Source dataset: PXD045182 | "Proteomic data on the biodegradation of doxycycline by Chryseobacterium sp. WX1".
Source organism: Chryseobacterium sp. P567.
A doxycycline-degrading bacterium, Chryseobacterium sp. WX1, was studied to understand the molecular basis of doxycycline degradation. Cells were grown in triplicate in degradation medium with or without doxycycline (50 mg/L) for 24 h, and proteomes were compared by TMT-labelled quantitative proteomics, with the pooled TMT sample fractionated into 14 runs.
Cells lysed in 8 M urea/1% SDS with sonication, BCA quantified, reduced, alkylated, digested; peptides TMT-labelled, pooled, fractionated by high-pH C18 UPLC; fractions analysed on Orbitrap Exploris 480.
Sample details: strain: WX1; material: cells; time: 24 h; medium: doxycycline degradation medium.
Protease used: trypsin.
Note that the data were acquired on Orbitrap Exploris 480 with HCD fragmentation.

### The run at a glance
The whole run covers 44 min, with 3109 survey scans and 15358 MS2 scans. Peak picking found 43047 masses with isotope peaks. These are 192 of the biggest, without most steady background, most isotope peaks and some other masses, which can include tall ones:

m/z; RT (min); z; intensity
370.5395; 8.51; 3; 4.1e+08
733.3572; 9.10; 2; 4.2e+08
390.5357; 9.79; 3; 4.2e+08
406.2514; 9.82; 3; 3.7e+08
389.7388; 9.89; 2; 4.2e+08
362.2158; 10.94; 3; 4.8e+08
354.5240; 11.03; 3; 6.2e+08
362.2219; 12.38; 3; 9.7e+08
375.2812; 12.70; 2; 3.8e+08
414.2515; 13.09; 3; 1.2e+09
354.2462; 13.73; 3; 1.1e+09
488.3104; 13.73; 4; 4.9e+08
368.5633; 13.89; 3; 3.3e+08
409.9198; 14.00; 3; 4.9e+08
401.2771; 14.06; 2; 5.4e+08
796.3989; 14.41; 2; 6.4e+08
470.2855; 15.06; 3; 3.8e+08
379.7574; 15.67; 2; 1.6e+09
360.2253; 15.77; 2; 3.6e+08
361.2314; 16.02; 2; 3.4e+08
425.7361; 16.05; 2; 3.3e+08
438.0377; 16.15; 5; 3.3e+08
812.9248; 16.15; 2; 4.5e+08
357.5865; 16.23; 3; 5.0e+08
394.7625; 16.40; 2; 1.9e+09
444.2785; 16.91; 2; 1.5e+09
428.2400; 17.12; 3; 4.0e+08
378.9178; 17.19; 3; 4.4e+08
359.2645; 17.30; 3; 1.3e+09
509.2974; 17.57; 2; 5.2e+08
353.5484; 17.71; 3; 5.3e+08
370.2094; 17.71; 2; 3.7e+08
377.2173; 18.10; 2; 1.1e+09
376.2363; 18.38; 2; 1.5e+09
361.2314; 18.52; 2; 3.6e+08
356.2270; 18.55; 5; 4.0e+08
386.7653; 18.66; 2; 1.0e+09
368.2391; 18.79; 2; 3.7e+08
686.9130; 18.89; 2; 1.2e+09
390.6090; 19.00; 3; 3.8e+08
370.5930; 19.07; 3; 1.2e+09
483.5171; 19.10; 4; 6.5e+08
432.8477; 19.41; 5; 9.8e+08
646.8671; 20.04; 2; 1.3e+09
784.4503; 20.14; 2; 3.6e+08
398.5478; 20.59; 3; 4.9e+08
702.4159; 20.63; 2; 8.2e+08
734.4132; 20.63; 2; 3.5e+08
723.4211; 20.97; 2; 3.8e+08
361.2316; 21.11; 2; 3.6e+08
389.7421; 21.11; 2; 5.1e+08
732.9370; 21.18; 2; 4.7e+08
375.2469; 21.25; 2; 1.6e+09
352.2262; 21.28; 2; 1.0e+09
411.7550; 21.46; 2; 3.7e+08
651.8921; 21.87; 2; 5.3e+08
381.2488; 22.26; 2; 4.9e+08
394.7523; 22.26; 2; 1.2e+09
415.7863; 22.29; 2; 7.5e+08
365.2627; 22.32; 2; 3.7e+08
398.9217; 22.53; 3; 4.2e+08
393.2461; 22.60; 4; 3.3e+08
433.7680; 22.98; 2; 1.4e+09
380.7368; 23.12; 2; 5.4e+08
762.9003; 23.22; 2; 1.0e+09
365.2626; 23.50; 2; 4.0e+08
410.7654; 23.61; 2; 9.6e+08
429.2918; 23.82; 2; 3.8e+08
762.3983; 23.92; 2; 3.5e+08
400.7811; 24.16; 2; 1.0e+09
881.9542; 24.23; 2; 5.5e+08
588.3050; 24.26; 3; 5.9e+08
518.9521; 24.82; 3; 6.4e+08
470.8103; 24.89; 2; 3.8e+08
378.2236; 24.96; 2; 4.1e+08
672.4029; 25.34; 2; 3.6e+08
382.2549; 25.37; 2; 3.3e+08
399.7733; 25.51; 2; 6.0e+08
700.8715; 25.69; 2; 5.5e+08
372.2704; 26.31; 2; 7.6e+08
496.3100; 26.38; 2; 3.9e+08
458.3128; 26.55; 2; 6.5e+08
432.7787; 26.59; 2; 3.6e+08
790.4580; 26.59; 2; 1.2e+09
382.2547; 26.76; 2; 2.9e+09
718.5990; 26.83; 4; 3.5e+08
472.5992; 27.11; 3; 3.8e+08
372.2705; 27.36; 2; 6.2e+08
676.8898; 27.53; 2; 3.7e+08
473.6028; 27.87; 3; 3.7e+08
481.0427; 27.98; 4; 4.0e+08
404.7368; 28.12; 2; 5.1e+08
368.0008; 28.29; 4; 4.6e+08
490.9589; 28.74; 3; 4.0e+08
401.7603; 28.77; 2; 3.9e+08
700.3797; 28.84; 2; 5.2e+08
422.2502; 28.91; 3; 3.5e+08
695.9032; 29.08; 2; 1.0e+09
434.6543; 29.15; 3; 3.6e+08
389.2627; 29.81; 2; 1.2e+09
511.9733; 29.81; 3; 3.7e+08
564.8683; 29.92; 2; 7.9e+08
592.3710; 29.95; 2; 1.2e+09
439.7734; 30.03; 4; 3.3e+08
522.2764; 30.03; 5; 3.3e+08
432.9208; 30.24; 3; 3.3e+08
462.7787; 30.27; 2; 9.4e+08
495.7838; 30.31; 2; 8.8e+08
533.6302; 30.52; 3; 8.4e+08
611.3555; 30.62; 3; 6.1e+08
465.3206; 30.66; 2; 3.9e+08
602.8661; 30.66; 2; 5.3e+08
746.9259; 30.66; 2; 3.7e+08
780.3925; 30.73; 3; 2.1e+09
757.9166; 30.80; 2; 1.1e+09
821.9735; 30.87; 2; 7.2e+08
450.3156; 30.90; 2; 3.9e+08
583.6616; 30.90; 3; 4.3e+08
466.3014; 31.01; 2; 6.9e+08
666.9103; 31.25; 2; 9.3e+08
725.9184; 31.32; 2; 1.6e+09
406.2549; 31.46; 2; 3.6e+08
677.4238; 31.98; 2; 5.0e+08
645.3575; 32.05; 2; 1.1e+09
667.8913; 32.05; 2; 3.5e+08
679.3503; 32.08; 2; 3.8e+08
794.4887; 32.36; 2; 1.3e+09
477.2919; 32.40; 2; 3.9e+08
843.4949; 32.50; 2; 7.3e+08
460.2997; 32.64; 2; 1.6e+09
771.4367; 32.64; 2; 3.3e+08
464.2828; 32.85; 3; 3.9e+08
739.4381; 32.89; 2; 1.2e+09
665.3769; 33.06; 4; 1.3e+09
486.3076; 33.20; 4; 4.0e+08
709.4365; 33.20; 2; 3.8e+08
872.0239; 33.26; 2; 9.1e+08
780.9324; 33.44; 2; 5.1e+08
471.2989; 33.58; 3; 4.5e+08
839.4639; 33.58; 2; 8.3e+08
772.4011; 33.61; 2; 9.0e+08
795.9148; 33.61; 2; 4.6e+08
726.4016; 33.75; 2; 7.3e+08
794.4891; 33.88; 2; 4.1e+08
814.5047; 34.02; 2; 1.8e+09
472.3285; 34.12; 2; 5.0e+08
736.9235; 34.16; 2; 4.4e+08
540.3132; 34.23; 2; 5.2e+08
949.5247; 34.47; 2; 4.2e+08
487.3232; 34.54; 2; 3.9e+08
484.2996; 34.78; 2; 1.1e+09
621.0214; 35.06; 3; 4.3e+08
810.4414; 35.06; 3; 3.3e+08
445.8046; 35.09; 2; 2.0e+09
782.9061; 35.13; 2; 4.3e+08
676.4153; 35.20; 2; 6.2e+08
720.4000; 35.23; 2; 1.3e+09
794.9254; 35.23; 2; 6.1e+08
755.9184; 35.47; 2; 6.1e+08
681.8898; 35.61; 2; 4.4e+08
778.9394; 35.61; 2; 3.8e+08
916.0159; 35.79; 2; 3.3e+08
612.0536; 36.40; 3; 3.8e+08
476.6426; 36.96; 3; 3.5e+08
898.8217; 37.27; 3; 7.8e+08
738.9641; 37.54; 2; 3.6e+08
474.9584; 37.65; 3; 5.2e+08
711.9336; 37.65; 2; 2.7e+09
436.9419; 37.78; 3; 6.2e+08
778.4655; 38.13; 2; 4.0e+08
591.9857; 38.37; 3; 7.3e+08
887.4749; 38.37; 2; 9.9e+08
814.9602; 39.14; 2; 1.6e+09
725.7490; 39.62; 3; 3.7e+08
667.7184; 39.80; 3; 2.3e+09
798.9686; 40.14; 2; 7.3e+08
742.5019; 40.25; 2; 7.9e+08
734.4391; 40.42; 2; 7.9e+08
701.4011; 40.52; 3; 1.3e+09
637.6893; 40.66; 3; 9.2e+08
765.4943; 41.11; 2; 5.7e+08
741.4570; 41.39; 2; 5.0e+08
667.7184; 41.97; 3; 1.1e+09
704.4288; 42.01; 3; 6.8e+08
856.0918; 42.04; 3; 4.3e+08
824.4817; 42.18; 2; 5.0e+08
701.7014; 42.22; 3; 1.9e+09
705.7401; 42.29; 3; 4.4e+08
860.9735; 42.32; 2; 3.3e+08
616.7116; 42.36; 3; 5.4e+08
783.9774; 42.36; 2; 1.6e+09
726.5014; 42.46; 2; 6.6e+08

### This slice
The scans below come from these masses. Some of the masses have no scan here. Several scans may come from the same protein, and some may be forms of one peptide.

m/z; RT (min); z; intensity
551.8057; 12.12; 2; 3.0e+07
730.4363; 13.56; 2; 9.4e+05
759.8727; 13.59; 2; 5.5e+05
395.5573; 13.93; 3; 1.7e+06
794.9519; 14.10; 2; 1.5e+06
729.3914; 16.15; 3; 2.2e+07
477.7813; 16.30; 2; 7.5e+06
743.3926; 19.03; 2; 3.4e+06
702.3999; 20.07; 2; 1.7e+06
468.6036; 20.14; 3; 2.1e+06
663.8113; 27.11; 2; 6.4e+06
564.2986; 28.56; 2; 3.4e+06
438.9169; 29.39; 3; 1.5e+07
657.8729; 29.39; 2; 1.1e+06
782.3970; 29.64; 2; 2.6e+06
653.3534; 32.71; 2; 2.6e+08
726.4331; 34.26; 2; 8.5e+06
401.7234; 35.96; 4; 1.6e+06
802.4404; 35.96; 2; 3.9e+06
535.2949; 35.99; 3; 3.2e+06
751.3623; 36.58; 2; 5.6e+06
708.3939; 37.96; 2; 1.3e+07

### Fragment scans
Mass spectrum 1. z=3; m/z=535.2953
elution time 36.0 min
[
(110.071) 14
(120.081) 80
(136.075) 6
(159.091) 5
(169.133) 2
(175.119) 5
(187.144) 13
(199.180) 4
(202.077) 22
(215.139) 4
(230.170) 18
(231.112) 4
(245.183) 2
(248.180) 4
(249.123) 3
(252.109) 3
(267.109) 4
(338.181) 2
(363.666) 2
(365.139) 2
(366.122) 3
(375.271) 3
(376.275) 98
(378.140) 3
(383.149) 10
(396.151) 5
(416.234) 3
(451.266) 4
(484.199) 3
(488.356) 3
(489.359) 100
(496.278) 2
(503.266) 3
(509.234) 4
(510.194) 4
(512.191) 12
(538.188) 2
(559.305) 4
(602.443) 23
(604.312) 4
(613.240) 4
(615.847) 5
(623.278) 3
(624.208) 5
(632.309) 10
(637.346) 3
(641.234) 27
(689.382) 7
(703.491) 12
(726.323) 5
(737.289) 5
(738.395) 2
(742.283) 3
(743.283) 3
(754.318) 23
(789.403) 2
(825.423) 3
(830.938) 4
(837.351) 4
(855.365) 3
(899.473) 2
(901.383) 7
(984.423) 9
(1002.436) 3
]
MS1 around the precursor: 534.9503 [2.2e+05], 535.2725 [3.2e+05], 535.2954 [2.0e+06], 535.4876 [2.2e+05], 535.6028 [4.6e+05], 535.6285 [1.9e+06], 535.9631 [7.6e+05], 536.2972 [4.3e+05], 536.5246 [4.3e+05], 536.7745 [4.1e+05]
Proposed peptide: MNHEELFTLLK(+229.16), high, 99%
Source protein: Acyl carrier protein (EG352_08185, A0A1Z3W2D6, Chryseobacterium indologenes)
Peak assignments:
110.071 → imm. H
120.081 → imm. F
187.144 → int TL-CO
215.139 → int TL
230.170 → tag ion
231.112 → int FT-H2O
245.183 → y2^2+
249.123 → int FT
252.109 → int NH
267.109 → int HE
365.139 → b3-H2O
366.122 → b3-NH3
376.275 → y1
378.140 → int HEE-H2O
383.149 → b3
396.151 → int HEE
484.199 → a4
489.359 → y2
509.234 → int HEEL
510.194 → int NHEE
512.191 → b4
602.443 → y3
613.240 → a5
624.208 → b5-NH3
641.234 → b5
703.491 → y4
726.323 → a6
737.289 → b6-NH3
754.318 → b6
901.383 → b7
984.423 → b8-H2O
1002.436 → b8

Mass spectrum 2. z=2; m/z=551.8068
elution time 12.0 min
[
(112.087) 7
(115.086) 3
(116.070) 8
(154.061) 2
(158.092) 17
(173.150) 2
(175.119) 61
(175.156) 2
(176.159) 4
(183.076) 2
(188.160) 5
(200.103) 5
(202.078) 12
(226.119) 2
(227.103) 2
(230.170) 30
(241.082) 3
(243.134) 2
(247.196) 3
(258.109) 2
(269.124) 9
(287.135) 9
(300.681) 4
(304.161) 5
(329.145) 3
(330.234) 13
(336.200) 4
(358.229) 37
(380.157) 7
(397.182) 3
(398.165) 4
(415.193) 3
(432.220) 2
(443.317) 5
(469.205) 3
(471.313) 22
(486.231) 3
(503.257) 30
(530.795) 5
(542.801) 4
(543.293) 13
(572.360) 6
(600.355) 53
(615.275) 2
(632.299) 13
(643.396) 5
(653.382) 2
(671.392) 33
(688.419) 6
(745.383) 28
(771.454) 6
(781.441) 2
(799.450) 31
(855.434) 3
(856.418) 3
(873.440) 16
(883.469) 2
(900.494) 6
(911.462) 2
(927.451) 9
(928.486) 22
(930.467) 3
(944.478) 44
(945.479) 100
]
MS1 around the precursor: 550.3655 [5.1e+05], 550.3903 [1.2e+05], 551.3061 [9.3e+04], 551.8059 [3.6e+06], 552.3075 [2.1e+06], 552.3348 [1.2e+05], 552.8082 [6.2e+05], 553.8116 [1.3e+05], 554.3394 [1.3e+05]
Proposed peptide: (+229.16)-QIEAQER, high, 99%
Source protein: Polyribonucleotide nucleotidyltransferase (pnp, A0A411DQJ8, Chryseobacterium indologenes)
Peak assignments:
112.087 → imm. R-NH3
158.092 → y1-NH3
175.119 → y1
200.103 → int AQ
230.170 → tag ion
243.134 → int IE
258.109 → int QE
287.135 → y2-NH3
304.161 → y2
329.145 → int EAQ
330.234 → a1
358.229 → b1
415.193 → y3-NH3
432.220 → y3
443.317 → a2
471.313 → b2
486.231 → y4-NH3
503.257 → y4
542.801 → parent-H2O^2+
543.293 → parent-NH3^2+
572.360 → a3
600.355 → b3
615.275 → y5-NH3
632.299 → y5
643.396 → a4
653.382 → b4-H2O
671.392 → b4
745.383 → y6
771.454 → a5
781.441 → b5-H2O
799.450 → b5
900.494 → a6
911.462 → b6-NH3
928.486 → b6

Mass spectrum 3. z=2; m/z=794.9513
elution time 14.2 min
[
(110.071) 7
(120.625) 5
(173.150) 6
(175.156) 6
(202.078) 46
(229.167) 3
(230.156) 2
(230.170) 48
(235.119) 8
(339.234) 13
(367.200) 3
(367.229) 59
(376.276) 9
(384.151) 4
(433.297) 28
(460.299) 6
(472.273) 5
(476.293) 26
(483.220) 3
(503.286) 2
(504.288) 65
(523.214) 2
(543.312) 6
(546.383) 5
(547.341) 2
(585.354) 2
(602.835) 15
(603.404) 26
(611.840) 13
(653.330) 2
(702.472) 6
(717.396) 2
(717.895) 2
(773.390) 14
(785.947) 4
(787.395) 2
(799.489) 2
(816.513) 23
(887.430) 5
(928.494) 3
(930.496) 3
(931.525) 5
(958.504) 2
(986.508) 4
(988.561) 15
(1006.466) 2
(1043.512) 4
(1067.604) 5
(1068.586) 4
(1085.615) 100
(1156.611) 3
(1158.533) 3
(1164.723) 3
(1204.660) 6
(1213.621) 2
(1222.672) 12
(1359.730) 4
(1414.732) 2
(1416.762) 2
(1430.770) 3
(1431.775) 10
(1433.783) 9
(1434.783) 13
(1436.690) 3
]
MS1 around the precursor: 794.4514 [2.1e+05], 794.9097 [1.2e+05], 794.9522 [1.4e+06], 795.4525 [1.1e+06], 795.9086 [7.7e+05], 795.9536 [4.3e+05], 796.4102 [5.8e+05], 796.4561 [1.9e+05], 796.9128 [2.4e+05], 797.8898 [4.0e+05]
Proposed peptide: (+229.16)-HHPGDNVGIGK(+229.16), high, 99%
Source protein: Large ribosomal subunit protein bL27 (rpmA, A0A411DP88, Chryseobacterium indologenes)
Peak assignments:
110.071 → imm. H
230.170 → tag ion
235.119 → int HP
339.234 → a1
367.229 → b1
376.276 → y1
384.151 → int PGDN
433.297 → y2
476.293 → a2
483.220 → int PGDNV
504.288 → b2
543.312 → y9^2+
546.383 → y3
602.835 → y10-H2O^2+
603.404 → y4
611.840 → y10^2+
702.472 → y5
773.390 → b5
785.947 → parent-H2O^2+
799.489 → y6-NH3
816.513 → y6
887.430 → b6
958.504 → a7
986.508 → b7
988.561 → y8
1043.512 → b8
1067.604 → y9-H2O
1068.586 → y9-NH3
1085.615 → y9
1156.611 → b9
1204.660 → y10-H2O
1213.621 → b10
1222.672 → y10

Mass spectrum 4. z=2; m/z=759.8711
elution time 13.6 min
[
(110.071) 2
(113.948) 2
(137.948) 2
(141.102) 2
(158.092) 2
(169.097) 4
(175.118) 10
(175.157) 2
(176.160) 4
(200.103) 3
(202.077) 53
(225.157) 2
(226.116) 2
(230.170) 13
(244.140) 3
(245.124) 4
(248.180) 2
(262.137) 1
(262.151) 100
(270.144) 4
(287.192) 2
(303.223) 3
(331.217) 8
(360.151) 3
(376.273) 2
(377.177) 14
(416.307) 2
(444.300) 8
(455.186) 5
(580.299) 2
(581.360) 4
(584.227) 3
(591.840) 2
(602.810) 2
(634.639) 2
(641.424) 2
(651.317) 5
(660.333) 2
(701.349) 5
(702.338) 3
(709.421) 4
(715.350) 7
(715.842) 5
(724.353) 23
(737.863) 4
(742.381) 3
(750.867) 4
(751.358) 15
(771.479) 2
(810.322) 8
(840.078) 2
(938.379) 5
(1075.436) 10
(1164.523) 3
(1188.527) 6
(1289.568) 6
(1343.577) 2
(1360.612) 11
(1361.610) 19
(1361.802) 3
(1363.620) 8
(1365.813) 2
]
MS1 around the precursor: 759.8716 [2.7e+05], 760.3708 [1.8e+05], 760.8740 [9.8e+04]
Proposed peptide: (+229.16)-TIHQPEETNQA with a sodium ion in place of a proton (+21.982 Da); the site is not settled, fairly high, 90%
Source protein: DUF4199 domain-containing protein (EG352_04075, A0AAD0YY83, Chryseobacterium indologenes)
Peak assignments:
110.071 → imm. H
200.103 → y2-H2O
230.170 → tag ion
303.223 → a1
331.217 → b1
416.307 → a2
444.300 → b2
581.360 → b3
584.227 → y5
651.317 → b9^2+
709.421 → b4
715.350 → b10^2+
750.867 → parent-H2O^2+
751.358 → parent-NH3^2+
810.322 → y7
938.379 → y8
1075.436 → y9
1188.527 → y10

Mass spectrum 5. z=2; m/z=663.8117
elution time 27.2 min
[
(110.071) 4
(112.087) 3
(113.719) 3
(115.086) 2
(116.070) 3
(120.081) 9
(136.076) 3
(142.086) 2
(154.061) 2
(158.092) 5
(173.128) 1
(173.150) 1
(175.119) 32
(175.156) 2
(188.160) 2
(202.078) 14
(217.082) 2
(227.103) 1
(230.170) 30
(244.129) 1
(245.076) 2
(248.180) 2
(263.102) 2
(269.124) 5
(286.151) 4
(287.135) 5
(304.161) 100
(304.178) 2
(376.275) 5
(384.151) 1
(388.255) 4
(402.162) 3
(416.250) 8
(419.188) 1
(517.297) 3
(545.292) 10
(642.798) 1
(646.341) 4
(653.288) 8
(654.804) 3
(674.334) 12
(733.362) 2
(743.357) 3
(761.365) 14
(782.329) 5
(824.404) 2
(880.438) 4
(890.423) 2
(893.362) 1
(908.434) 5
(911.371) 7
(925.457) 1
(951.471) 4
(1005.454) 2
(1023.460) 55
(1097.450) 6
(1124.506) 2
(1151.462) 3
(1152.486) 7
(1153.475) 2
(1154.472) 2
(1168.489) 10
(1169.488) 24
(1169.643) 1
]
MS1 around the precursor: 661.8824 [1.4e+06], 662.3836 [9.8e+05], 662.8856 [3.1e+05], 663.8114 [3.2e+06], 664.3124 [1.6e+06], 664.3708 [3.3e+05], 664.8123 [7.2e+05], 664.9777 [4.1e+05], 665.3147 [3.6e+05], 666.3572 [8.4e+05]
Proposed peptide: (+229.16)-WEESFDER, high, 99%
Source protein: 5'-nucleotidase SurE (surE, A0A411DS38, Chryseobacterium indologenes)
Peak assignments:
112.087 → imm. R-NH3
120.081 → imm. F
158.092 → y1-NH3
175.119 → y1
217.082 → int ES
230.170 → tag ion
245.076 → int DE
263.102 → int FD
286.151 → y2-H2O
287.135 → y2-NH3
304.161 → y2
388.255 → a1
402.162 → y3-NH3
416.250 → b1
419.188 → y3
517.297 → a2
545.292 → b2
646.341 → a3
653.288 → y5
654.804 → parent-H2O^2+
674.334 → b3
743.357 → b4-H2O
761.365 → b4
782.329 → y6
880.438 → a5
890.423 → b5-H2O
893.362 → y7-H2O
908.434 → b5
911.371 → y7
1005.454 → b6-H2O
1023.460 → b6

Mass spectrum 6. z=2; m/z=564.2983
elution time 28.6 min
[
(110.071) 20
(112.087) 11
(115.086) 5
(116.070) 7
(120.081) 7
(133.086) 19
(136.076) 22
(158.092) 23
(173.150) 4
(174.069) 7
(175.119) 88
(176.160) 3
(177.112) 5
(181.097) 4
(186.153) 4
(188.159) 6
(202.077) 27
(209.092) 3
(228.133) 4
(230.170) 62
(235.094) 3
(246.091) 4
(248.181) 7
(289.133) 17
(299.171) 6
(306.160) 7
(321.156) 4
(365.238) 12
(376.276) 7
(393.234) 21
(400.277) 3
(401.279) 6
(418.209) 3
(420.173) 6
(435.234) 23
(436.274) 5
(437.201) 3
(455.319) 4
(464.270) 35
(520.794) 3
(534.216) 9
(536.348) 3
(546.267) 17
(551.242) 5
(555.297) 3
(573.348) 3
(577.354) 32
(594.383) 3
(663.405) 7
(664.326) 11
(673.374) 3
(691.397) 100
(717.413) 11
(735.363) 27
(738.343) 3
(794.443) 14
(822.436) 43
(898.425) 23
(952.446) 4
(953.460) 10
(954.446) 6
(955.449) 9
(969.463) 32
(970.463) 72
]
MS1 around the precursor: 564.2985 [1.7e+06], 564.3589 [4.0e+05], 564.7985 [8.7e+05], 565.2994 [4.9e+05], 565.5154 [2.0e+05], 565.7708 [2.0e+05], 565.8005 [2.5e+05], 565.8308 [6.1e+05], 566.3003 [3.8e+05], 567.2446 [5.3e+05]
Proposed peptide: (+229.16)-YALNMMR, high, 99%
Source protein: Glucosidase (EG352_17545, A0A4U8VZU3, Chryseobacterium indologenes)
Peak assignments:
112.087 → imm. R-NH3
136.076 → imm. Y
158.092 → y1-NH3
175.119 → y1
228.133 → int LN
230.170 → tag ion
246.091 → int NM
289.133 → y2-NH3
299.171 → int ALN
306.160 → y2
365.238 → a1
393.234 → b1
420.173 → y3-NH3
436.274 → a2
437.201 → y3
464.270 → b2
534.216 → y4-NH3
551.242 → y4
555.297 → parent-H2O^2+
577.354 → b3
663.405 → a4
664.326 → y5
691.397 → b4
735.363 → y6
794.443 → a5
822.436 → b5

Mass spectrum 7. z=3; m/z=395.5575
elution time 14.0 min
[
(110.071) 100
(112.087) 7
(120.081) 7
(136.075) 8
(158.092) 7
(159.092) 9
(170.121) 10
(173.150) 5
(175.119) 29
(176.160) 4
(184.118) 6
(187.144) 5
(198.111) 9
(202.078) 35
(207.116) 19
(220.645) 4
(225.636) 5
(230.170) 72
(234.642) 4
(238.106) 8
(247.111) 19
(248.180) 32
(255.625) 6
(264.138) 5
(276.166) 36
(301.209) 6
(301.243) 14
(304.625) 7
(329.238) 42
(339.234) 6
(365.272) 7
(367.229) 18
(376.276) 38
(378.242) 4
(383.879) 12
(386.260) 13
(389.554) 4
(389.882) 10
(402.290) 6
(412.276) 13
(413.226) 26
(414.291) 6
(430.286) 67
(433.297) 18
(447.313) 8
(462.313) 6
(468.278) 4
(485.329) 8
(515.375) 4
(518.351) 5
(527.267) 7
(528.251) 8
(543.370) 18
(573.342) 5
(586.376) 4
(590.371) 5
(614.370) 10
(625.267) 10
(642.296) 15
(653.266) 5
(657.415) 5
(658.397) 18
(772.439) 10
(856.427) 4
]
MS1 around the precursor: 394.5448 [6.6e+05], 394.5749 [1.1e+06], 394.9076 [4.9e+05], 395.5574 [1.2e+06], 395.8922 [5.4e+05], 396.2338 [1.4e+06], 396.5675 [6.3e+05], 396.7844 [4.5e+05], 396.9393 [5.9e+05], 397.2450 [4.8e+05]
Proposed peptide: (+229.16)-VTLN(+0.98)NHTR, medium, 80% / (+229.16)-VTLNN(+0.98)HTR, very low, 20%
Source protein: HD domain-containing protein (EG352_18950, A0AAD0YYI7, Chryseobacterium indologenes)
Peak assignments (best match):
110.071 → imm. H
112.087 → imm. R-NH3
158.092 → y1-NH3
175.119 → y1
198.111 → y3-H2O^2+
207.116 → y3^2+
230.170 → tag ion
255.625 → y4-NH3^2+
264.138 → y4^2+
276.166 → y2
301.243 → a1
329.238 → b1
389.554 → parent-H2O^3+
389.882 → parent-NH3^3+
402.290 → a2
412.276 → b2-H2O
413.226 → y3
430.286 → b2
515.375 → a3
527.267 → y4
543.370 → b3
625.267 → y5-NH3
642.296 → y5
658.397 → b4
772.439 → b5
856.427 → y7

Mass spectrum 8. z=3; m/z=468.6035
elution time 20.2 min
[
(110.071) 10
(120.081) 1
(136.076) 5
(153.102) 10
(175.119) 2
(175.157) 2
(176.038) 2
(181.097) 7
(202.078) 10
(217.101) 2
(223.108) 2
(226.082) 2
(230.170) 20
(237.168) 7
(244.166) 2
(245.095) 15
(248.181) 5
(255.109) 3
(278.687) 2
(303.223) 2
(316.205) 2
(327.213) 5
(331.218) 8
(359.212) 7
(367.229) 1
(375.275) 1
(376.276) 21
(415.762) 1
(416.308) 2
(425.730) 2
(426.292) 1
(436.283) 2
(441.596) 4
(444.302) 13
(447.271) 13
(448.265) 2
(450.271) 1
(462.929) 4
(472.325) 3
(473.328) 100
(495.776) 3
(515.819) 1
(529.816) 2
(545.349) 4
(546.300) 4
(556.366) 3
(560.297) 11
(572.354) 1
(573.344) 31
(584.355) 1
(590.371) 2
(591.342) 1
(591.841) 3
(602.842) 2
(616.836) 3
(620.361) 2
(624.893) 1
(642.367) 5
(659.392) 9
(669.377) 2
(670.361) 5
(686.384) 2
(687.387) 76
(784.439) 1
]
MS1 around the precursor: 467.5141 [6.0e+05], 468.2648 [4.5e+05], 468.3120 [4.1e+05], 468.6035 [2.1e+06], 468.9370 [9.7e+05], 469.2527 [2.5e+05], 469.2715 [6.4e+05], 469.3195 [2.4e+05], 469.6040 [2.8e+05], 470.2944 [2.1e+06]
Proposed peptide: (+229.16)-TLENPM(+15.99)PK(+229.16), high, 99%
Source protein: 5'-nucleotidase SurE (surE, A0A411DS38, Chryseobacterium indologenes)
Peak assignments:
217.101 → int PM(+15.99)-CO
230.170 → tag ion
237.168 → y2^2+
245.095 → int PM(+15.99)
303.223 → a1
327.213 → y4-CH4SO^2+
331.218 → b1
359.212 → y4^2+
376.276 → y1
416.308 → a2
426.292 → b2-H2O
444.302 → b2
447.271 → parent-CH4SO^3+
462.929 → parent-NH3^3+
473.328 → y2
545.349 → a3
556.366 → y3-CH4SO
573.344 → b3
620.361 → y3
659.392 → a4
669.377 → b4-H2O
670.361 → b4-NH3
687.387 → b4
784.439 → b5

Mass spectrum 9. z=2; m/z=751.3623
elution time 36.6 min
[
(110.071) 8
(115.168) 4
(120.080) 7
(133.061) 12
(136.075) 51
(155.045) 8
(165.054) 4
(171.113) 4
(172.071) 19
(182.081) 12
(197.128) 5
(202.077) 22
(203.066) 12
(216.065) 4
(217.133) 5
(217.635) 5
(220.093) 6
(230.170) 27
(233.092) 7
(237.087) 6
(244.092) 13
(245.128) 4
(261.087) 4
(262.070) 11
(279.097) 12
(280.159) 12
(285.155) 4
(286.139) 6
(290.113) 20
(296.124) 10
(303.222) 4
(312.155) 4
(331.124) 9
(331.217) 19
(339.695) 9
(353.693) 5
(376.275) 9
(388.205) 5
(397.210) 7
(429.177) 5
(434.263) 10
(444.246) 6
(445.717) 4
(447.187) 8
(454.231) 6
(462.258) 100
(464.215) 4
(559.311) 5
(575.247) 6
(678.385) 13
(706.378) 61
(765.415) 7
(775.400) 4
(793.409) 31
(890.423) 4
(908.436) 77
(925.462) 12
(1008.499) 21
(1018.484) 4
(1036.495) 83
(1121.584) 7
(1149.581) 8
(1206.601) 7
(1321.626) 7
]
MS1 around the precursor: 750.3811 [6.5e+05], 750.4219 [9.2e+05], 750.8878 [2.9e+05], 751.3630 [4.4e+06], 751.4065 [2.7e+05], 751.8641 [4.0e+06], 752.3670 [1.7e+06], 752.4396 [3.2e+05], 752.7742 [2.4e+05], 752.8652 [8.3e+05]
Proposed peptide: (+229.16)-TMPFSDQIGNY, high, 99%
Source protein: Oleate hydratase (EU348_03940, A0A411DJC5, Chryseobacterium indologenes)
Peak assignments:
120.080 → imm. F
136.075 → imm. Y
171.113 → int IG
172.071 → int GN
182.081 → y1
203.066 → int SD
217.133 → int PF-CO
230.170 → tag ion
244.092 → int DQ
245.128 → int PF
279.097 → y2-NH3
285.155 → int IGN
296.124 → y2
303.222 → a1
331.124 → int SDQ
331.217 → b1
434.263 → a2
444.246 → b2-H2O
447.187 → int PFSD
462.258 → b2
559.311 → b3
575.247 → int PFSDQ
678.385 → a4
706.378 → b4
765.415 → a5
775.400 → b5-H2O
793.409 → b5
890.423 → b6-H2O
908.436 → b6
1008.499 → a7
1018.484 → b7-H2O
1036.495 → b7
1121.584 → a8
1149.581 → b8
1206.601 → b9

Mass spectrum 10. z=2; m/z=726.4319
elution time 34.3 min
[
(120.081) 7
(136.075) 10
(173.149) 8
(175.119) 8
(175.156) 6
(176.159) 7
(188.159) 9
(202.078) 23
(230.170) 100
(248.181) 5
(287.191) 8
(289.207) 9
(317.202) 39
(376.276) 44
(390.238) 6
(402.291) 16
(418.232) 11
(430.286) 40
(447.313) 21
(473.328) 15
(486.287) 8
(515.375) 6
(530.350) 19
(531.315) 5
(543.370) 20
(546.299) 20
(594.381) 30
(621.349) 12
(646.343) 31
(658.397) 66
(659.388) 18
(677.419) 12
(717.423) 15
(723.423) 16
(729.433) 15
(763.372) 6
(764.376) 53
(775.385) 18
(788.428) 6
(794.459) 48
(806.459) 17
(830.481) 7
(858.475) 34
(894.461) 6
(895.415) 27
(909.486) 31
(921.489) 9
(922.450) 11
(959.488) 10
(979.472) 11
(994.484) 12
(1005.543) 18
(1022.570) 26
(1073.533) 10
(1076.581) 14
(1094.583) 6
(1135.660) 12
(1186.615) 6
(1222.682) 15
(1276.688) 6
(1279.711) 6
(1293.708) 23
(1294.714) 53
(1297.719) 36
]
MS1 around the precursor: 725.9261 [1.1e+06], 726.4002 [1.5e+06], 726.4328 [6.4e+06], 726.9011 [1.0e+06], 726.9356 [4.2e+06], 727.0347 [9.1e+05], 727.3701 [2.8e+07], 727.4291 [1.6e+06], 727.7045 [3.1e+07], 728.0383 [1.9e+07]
Proposed peptide: (+229.16)-SIIDAEFAK(+229.16), high, 99%
Source protein: Glucosidase (EG352_17545, A0A4U8VZU3, Chryseobacterium indologenes)
Peak assignments:
120.081 → imm. F
230.170 → tag ion
289.207 → a1
317.202 → b1
376.276 → y1
402.291 → a2
430.286 → b2
447.313 → y2
515.375 → a3
543.370 → b3
594.381 → y3
658.397 → b4
717.423 → parent-H2O^2+
723.423 → y4
729.433 → b5
794.459 → y5
830.481 → a6
858.475 → b6
909.486 → y6
1005.543 → b7
1022.570 → y7
1076.581 → b8
1135.660 → y8

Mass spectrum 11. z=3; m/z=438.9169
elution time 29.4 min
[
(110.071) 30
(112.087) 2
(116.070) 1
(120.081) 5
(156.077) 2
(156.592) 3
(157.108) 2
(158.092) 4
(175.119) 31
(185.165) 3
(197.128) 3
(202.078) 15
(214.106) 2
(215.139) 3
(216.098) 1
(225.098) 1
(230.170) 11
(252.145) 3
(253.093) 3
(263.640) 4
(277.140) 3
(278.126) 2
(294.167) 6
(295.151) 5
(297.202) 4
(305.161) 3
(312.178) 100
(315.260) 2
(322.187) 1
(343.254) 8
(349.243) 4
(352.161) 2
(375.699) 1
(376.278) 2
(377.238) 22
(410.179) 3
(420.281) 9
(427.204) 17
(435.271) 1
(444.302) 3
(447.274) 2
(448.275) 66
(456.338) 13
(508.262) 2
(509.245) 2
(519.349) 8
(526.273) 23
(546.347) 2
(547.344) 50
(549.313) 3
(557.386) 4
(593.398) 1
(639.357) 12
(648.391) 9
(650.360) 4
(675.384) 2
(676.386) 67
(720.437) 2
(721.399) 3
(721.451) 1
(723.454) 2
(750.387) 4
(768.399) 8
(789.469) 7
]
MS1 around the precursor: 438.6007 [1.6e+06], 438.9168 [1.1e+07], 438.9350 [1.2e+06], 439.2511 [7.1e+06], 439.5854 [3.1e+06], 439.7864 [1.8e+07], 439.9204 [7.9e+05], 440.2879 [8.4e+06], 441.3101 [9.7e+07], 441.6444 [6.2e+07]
Proposed peptide: (+229.16)-FAVEIVDHR, high, 99%
Source protein: Glucosidase (EG352_17545, A0A4U8VZU3, Chryseobacterium indologenes)
Peak assignments:
110.071 → imm. H
112.087 → imm. R-NH3
120.081 → imm. F
156.592 → y2^2+
157.108 → y1-H2O
158.092 → y1-NH3
175.119 → y1
214.106 → y3^2+
225.098 → int DH-CO
230.170 → tag ion
253.093 → int DH
263.640 → y4^2+
294.167 → y2-H2O
295.151 → y2-NH3
312.178 → y2
349.243 → a1
352.161 → int VDH
375.699 → y6-H2O^2+
377.238 → b1
410.179 → y3-NH3
420.281 → a2
427.204 → y3
448.275 → b2
508.262 → y4-H2O
509.245 → y4-NH3
519.349 → a3
526.273 → y4
547.344 → b3
639.357 → y5
648.391 → a4
676.386 → b4
750.387 → y6-H2O
768.399 → y6
789.469 → b5

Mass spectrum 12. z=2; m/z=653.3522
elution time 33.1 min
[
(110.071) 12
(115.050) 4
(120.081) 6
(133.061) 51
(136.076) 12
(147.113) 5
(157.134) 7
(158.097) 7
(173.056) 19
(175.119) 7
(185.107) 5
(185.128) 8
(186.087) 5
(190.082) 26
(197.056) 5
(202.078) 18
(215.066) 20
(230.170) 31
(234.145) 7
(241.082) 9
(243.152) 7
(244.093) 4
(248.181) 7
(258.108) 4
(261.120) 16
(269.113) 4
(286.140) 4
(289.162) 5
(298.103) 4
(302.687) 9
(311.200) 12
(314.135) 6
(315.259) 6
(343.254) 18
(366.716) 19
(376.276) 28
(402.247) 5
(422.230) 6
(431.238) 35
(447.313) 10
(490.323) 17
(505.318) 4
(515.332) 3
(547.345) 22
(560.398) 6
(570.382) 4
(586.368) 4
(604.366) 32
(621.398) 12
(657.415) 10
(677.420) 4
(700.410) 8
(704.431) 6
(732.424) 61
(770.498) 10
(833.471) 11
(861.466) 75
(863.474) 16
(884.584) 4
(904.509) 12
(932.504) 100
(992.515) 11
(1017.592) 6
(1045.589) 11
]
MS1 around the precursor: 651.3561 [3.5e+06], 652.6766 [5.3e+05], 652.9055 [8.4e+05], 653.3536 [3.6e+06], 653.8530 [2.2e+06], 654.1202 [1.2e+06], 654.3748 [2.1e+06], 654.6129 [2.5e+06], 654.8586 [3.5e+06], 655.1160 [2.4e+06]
Proposed peptide: (+229.16)-IFGGQEAIAGN, high, 99%
Source protein: Large ribosomal subunit protein bL27 (rpmA, A0A411DP88, Chryseobacterium indologenes)
Peak assignments:
115.050 → y1-H2O
120.081 → imm. F
133.061 → y1
157.134 → int AI-CO
173.056 → y2-NH3
185.128 → int AI
186.087 → int GQ
190.082 → y2
230.170 → tag ion
244.093 → y3-NH3
258.108 → int QE
261.120 → y3
315.259 → a1
343.254 → b1
490.323 → b2
547.345 → b3
604.366 → b4
704.431 → a5
732.424 → b5
833.471 → a6
861.466 → b6
904.509 → a7
932.504 → b7
1017.592 → a8
1045.589 → b8

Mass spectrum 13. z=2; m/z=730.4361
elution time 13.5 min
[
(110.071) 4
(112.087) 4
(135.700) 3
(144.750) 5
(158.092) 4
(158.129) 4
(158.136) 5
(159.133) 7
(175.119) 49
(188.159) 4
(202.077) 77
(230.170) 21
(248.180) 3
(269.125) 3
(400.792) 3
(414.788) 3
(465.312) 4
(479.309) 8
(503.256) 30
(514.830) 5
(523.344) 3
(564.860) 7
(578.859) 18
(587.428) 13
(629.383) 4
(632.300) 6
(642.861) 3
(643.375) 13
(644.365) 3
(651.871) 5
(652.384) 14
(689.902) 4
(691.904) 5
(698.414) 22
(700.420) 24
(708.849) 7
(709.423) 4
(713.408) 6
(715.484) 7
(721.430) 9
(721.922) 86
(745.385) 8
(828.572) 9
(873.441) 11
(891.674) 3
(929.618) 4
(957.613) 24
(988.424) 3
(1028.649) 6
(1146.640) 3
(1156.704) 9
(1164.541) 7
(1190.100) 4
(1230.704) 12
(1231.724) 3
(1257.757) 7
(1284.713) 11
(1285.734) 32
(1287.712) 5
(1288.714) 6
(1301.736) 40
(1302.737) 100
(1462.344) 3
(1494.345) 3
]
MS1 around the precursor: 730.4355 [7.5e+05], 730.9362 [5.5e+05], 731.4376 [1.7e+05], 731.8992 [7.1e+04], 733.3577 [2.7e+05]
Relative to scan 2, the neutral mass is about 357.26 Da heavier. Recurring here: that scan's y1, y4, y5 and y6. Shifted by that mass: scan 2's b1 to 715.484 (b2 here), b2 to 828.572 (b3 here), b3 to 957.613 (b4 here), b4 to 1028.649 (b5 here), b5 to 1156.704 (b6 here).
Proposed peptide: (+229.16)-K(+229.16)QIEAQER, high, 99%
Source protein: Polyribonucleotide nucleotidyltransferase (pnp, A0A411DQJ8, Chryseobacterium indologenes)
Peak assignments:
112.087 → imm. R-NH3
158.092 → y1-NH3
175.119 → y1
230.170 → tag ion
479.309 → b4^2+
503.256 → y4
514.830 → b5^2+
578.859 → b6^2+
587.428 → b1
632.300 → y5
643.375 → b7^2+
715.484 → b2
721.430 → parent-H2O^2+
721.922 → parent-NH3^2+
745.385 → y6
828.572 → b3
873.441 → y7
929.618 → a4
957.613 → b4
1028.649 → b5
1156.704 → b6
1257.757 → a7
1285.734 → b7

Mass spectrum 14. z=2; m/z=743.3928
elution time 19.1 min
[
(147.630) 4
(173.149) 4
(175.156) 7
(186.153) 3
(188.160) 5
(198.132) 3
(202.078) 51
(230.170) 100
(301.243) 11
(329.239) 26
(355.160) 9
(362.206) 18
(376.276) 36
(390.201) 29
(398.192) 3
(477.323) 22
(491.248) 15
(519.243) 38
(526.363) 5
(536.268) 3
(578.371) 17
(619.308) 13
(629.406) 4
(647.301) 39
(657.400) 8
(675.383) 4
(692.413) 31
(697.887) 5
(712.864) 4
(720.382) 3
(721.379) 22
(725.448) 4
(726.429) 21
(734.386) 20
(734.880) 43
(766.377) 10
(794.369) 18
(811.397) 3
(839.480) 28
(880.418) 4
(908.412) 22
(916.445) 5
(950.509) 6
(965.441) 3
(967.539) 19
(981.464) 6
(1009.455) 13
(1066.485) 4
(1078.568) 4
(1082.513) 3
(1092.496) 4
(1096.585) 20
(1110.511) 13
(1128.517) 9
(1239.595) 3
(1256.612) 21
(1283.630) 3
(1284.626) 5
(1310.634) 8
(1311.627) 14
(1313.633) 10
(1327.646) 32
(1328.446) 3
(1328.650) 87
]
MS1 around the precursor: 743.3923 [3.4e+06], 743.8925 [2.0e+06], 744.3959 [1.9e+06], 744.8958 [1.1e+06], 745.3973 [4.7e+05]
Proposed peptide: (+229.16)-C(+57.02)EQFNTTK(+229.16), high, 99%
Source protein: LysM domain-containing protein (SAMN05421785_10431, A0A1N7N7I8, Chryseobacterium gambrini)
Peak assignments:
230.170 → tag ion
362.206 → a1
376.276 → y1
390.201 → b1
477.323 → y2
491.248 → a2
519.243 → b2
578.371 → y3
619.308 → a3
647.301 → b3
675.383 → y4-NH3
692.413 → y4
734.386 → parent-H2O^2+
734.880 → parent-NH3^2+
766.377 → a4
794.369 → b4
839.480 → y5
880.418 → a5
908.412 → b5
950.509 → y6-NH3
967.539 → y6
981.464 → a6
1009.455 → b6
1078.568 → y7-H2O
1082.513 → a7
1092.496 → b7-H2O
1096.585 → y7
1110.511 → b7

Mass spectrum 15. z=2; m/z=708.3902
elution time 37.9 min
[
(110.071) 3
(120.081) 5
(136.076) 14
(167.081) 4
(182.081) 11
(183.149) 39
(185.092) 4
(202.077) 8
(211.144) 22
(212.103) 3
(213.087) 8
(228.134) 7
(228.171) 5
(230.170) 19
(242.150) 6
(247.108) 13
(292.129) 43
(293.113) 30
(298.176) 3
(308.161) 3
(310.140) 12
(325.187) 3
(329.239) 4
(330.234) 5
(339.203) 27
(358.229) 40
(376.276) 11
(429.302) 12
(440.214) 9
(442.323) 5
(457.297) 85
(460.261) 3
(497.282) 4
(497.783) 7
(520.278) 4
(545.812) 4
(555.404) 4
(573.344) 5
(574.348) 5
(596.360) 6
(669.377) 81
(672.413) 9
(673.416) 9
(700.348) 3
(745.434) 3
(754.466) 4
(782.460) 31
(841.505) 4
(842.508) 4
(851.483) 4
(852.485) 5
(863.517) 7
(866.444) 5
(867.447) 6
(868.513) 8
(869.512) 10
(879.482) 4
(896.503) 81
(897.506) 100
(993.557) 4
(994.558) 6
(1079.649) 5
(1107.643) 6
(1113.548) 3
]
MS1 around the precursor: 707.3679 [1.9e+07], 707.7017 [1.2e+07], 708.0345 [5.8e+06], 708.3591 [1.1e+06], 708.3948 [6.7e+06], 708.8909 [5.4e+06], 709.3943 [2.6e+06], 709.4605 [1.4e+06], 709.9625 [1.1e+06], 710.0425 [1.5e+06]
Proposed peptide: (+229.16)-QVPDINPLQY, high, 99%
Source protein: Oleate hydratase (EU348_03940, A0A411DJC5, Chryseobacterium indologenes)
Peak assignments:
136.076 → imm. Y
182.081 → y1
183.149 → int PL-CO
185.092 → int PD-CO
211.144 → int PL
212.103 → int NP
213.087 → int PD
228.134 → int IN
230.170 → tag ion
242.150 → int LQ
292.129 → y2-H2O
293.113 → y2-NH3
310.140 → y2
325.187 → int INP
330.234 → a1
339.203 → int PLQ
358.229 → b1
429.302 → a2
440.214 → int PDIN
457.297 → b2
520.278 → y4
669.377 → b4
754.466 → a5
782.460 → b5
868.513 → a6
879.482 → b6-NH3
896.503 → b6
993.557 → b7

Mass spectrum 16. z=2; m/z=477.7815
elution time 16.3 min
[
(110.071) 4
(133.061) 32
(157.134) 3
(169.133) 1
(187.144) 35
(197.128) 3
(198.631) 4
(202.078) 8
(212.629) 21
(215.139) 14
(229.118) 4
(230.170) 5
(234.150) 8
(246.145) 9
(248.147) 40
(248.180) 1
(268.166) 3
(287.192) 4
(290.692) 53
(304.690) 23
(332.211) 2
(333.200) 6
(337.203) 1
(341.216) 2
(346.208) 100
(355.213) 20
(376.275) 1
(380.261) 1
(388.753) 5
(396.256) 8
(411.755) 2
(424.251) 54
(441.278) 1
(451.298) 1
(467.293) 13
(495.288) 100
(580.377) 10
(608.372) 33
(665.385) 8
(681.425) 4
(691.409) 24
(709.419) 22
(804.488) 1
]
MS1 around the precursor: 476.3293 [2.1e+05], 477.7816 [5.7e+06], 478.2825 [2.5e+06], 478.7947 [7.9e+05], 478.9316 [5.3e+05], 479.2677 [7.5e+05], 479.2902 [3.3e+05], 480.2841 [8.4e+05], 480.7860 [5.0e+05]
Proposed peptide: (+229.16)-GHAITIN, high, 99%
Source protein: 5'-nucleotidase SurE (surE, A0A411DS38, Chryseobacterium indologenes)
Peak assignments:
110.071 → imm. H
133.061 → y1
187.144 → int IT-CO
197.128 → int IT-H2O
215.139 → int IT
229.118 → y2-NH3
230.170 → tag ion
246.145 → y2
287.192 → b1
304.690 → b4^2+
346.208 → b5-H2O^2+
355.213 → b5^2+
396.256 → a2
411.755 → b6^2+
424.251 → b2
467.293 → a3
495.288 → b3
580.377 → a4
608.372 → b4
681.425 → a5
691.409 → b5-H2O
709.419 → b5
804.488 → b6-H2O

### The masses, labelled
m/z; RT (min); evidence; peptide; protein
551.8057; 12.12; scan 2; (+229.16)-QIEAQER; pnp
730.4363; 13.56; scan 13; (+229.16)-K(+229.16)QIEAQER; pnp
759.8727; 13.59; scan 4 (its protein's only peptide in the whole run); (+229.16)-TIHQPEETNQA plus a sodium ion in place of a proton (+21.982 Da), site not determined; DUF4199 domain-containing protein (A0AAD0YY83) (rests on one peptide)
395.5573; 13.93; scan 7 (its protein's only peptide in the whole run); (+229.16)-VTLN(+0.98)NHTR (site uncertain); HD domain-containing protein (A0AAD0YYI7) (rests on one peptide)
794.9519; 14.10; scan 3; (+229.16)-HHPGDNVGIGK(+229.16); rpmA
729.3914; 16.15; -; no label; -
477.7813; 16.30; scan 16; (+229.16)-GHAITIN; surE
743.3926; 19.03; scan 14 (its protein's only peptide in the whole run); (+229.16)-C(+57.02)EQFNTTK(+229.16); LysM domain-containing protein (A0A1N7N7I8) (rests on one peptide)
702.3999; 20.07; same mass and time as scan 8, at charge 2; (+229.16)-TLENPM(+15.99)PK(+229.16); surE
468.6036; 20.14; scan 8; (+229.16)-TLENPM(+15.99)PK(+229.16); surE
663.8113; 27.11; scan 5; (+229.16)-WEESFDER; surE
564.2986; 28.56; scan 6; (+229.16)-YALNMMR; Glucosidase (A0A4U8VZU3)
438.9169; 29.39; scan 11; (+229.16)-FAVEIVDHR; Glucosidase (A0A4U8VZU3)
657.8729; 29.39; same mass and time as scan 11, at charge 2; (+229.16)-FAVEIVDHR; Glucosidase (A0A4U8VZU3)
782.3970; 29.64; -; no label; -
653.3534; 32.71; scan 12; (+229.16)-IFGGQEAIAGN; rpmA
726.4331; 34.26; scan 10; (+229.16)-SIIDAEFAK(+229.16); Glucosidase (A0A4U8VZU3)
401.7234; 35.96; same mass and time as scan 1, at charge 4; MNHEELFTLLK(+229.16); Acyl carrier protein (A0A1Z3W2D6)
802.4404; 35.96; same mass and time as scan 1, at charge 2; MNHEELFTLLK(+229.16); Acyl carrier protein (A0A1Z3W2D6)
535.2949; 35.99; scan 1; MNHEELFTLLK(+229.16); Acyl carrier protein (A0A1Z3W2D6)
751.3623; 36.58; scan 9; (+229.16)-TMPFSDQIGNY; Oleate hydratase (A0A411DJC5)
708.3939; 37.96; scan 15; (+229.16)-QVPDINPLQY; Oleate hydratase (A0A411DJC5)

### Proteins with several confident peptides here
- Scans 2 and 13: 2 peptides of Polyribonucleotide nucleotidyltransferase (pnp, A0A411DQJ8, Chryseobacterium indologenes). These scans cover residues 217-224 of its 751 residues.
- Scans 3 and 12: 2 peptides of Large ribosomal subunit protein bL27 (rpmA, A0A411DP88, Chryseobacterium indologenes). These scans cover residues 25-35 and 45-55 of its 85 residues.
- Scans 5, 8 and 16: 3 peptides of 5'-nucleotidase SurE (surE, A0A411DS38, Chryseobacterium indologenes). These scans cover residues 45-51, 154-161 and 190-197 of its 262 residues.
- Scans 6, 10 and 11: 3 peptides of Glucosidase (EG352_17545, A0A4U8VZU3, Chryseobacterium indologenes). These scans cover residues 430-438, 557-563 and 637-645 of its 872 residues.
- Scans 9 and 15: 2 peptides of Oleate hydratase (EU348_03940, A0A411DJC5, Chryseobacterium indologenes). These scans cover residues 39-49 and 570-579 of its 642 residues.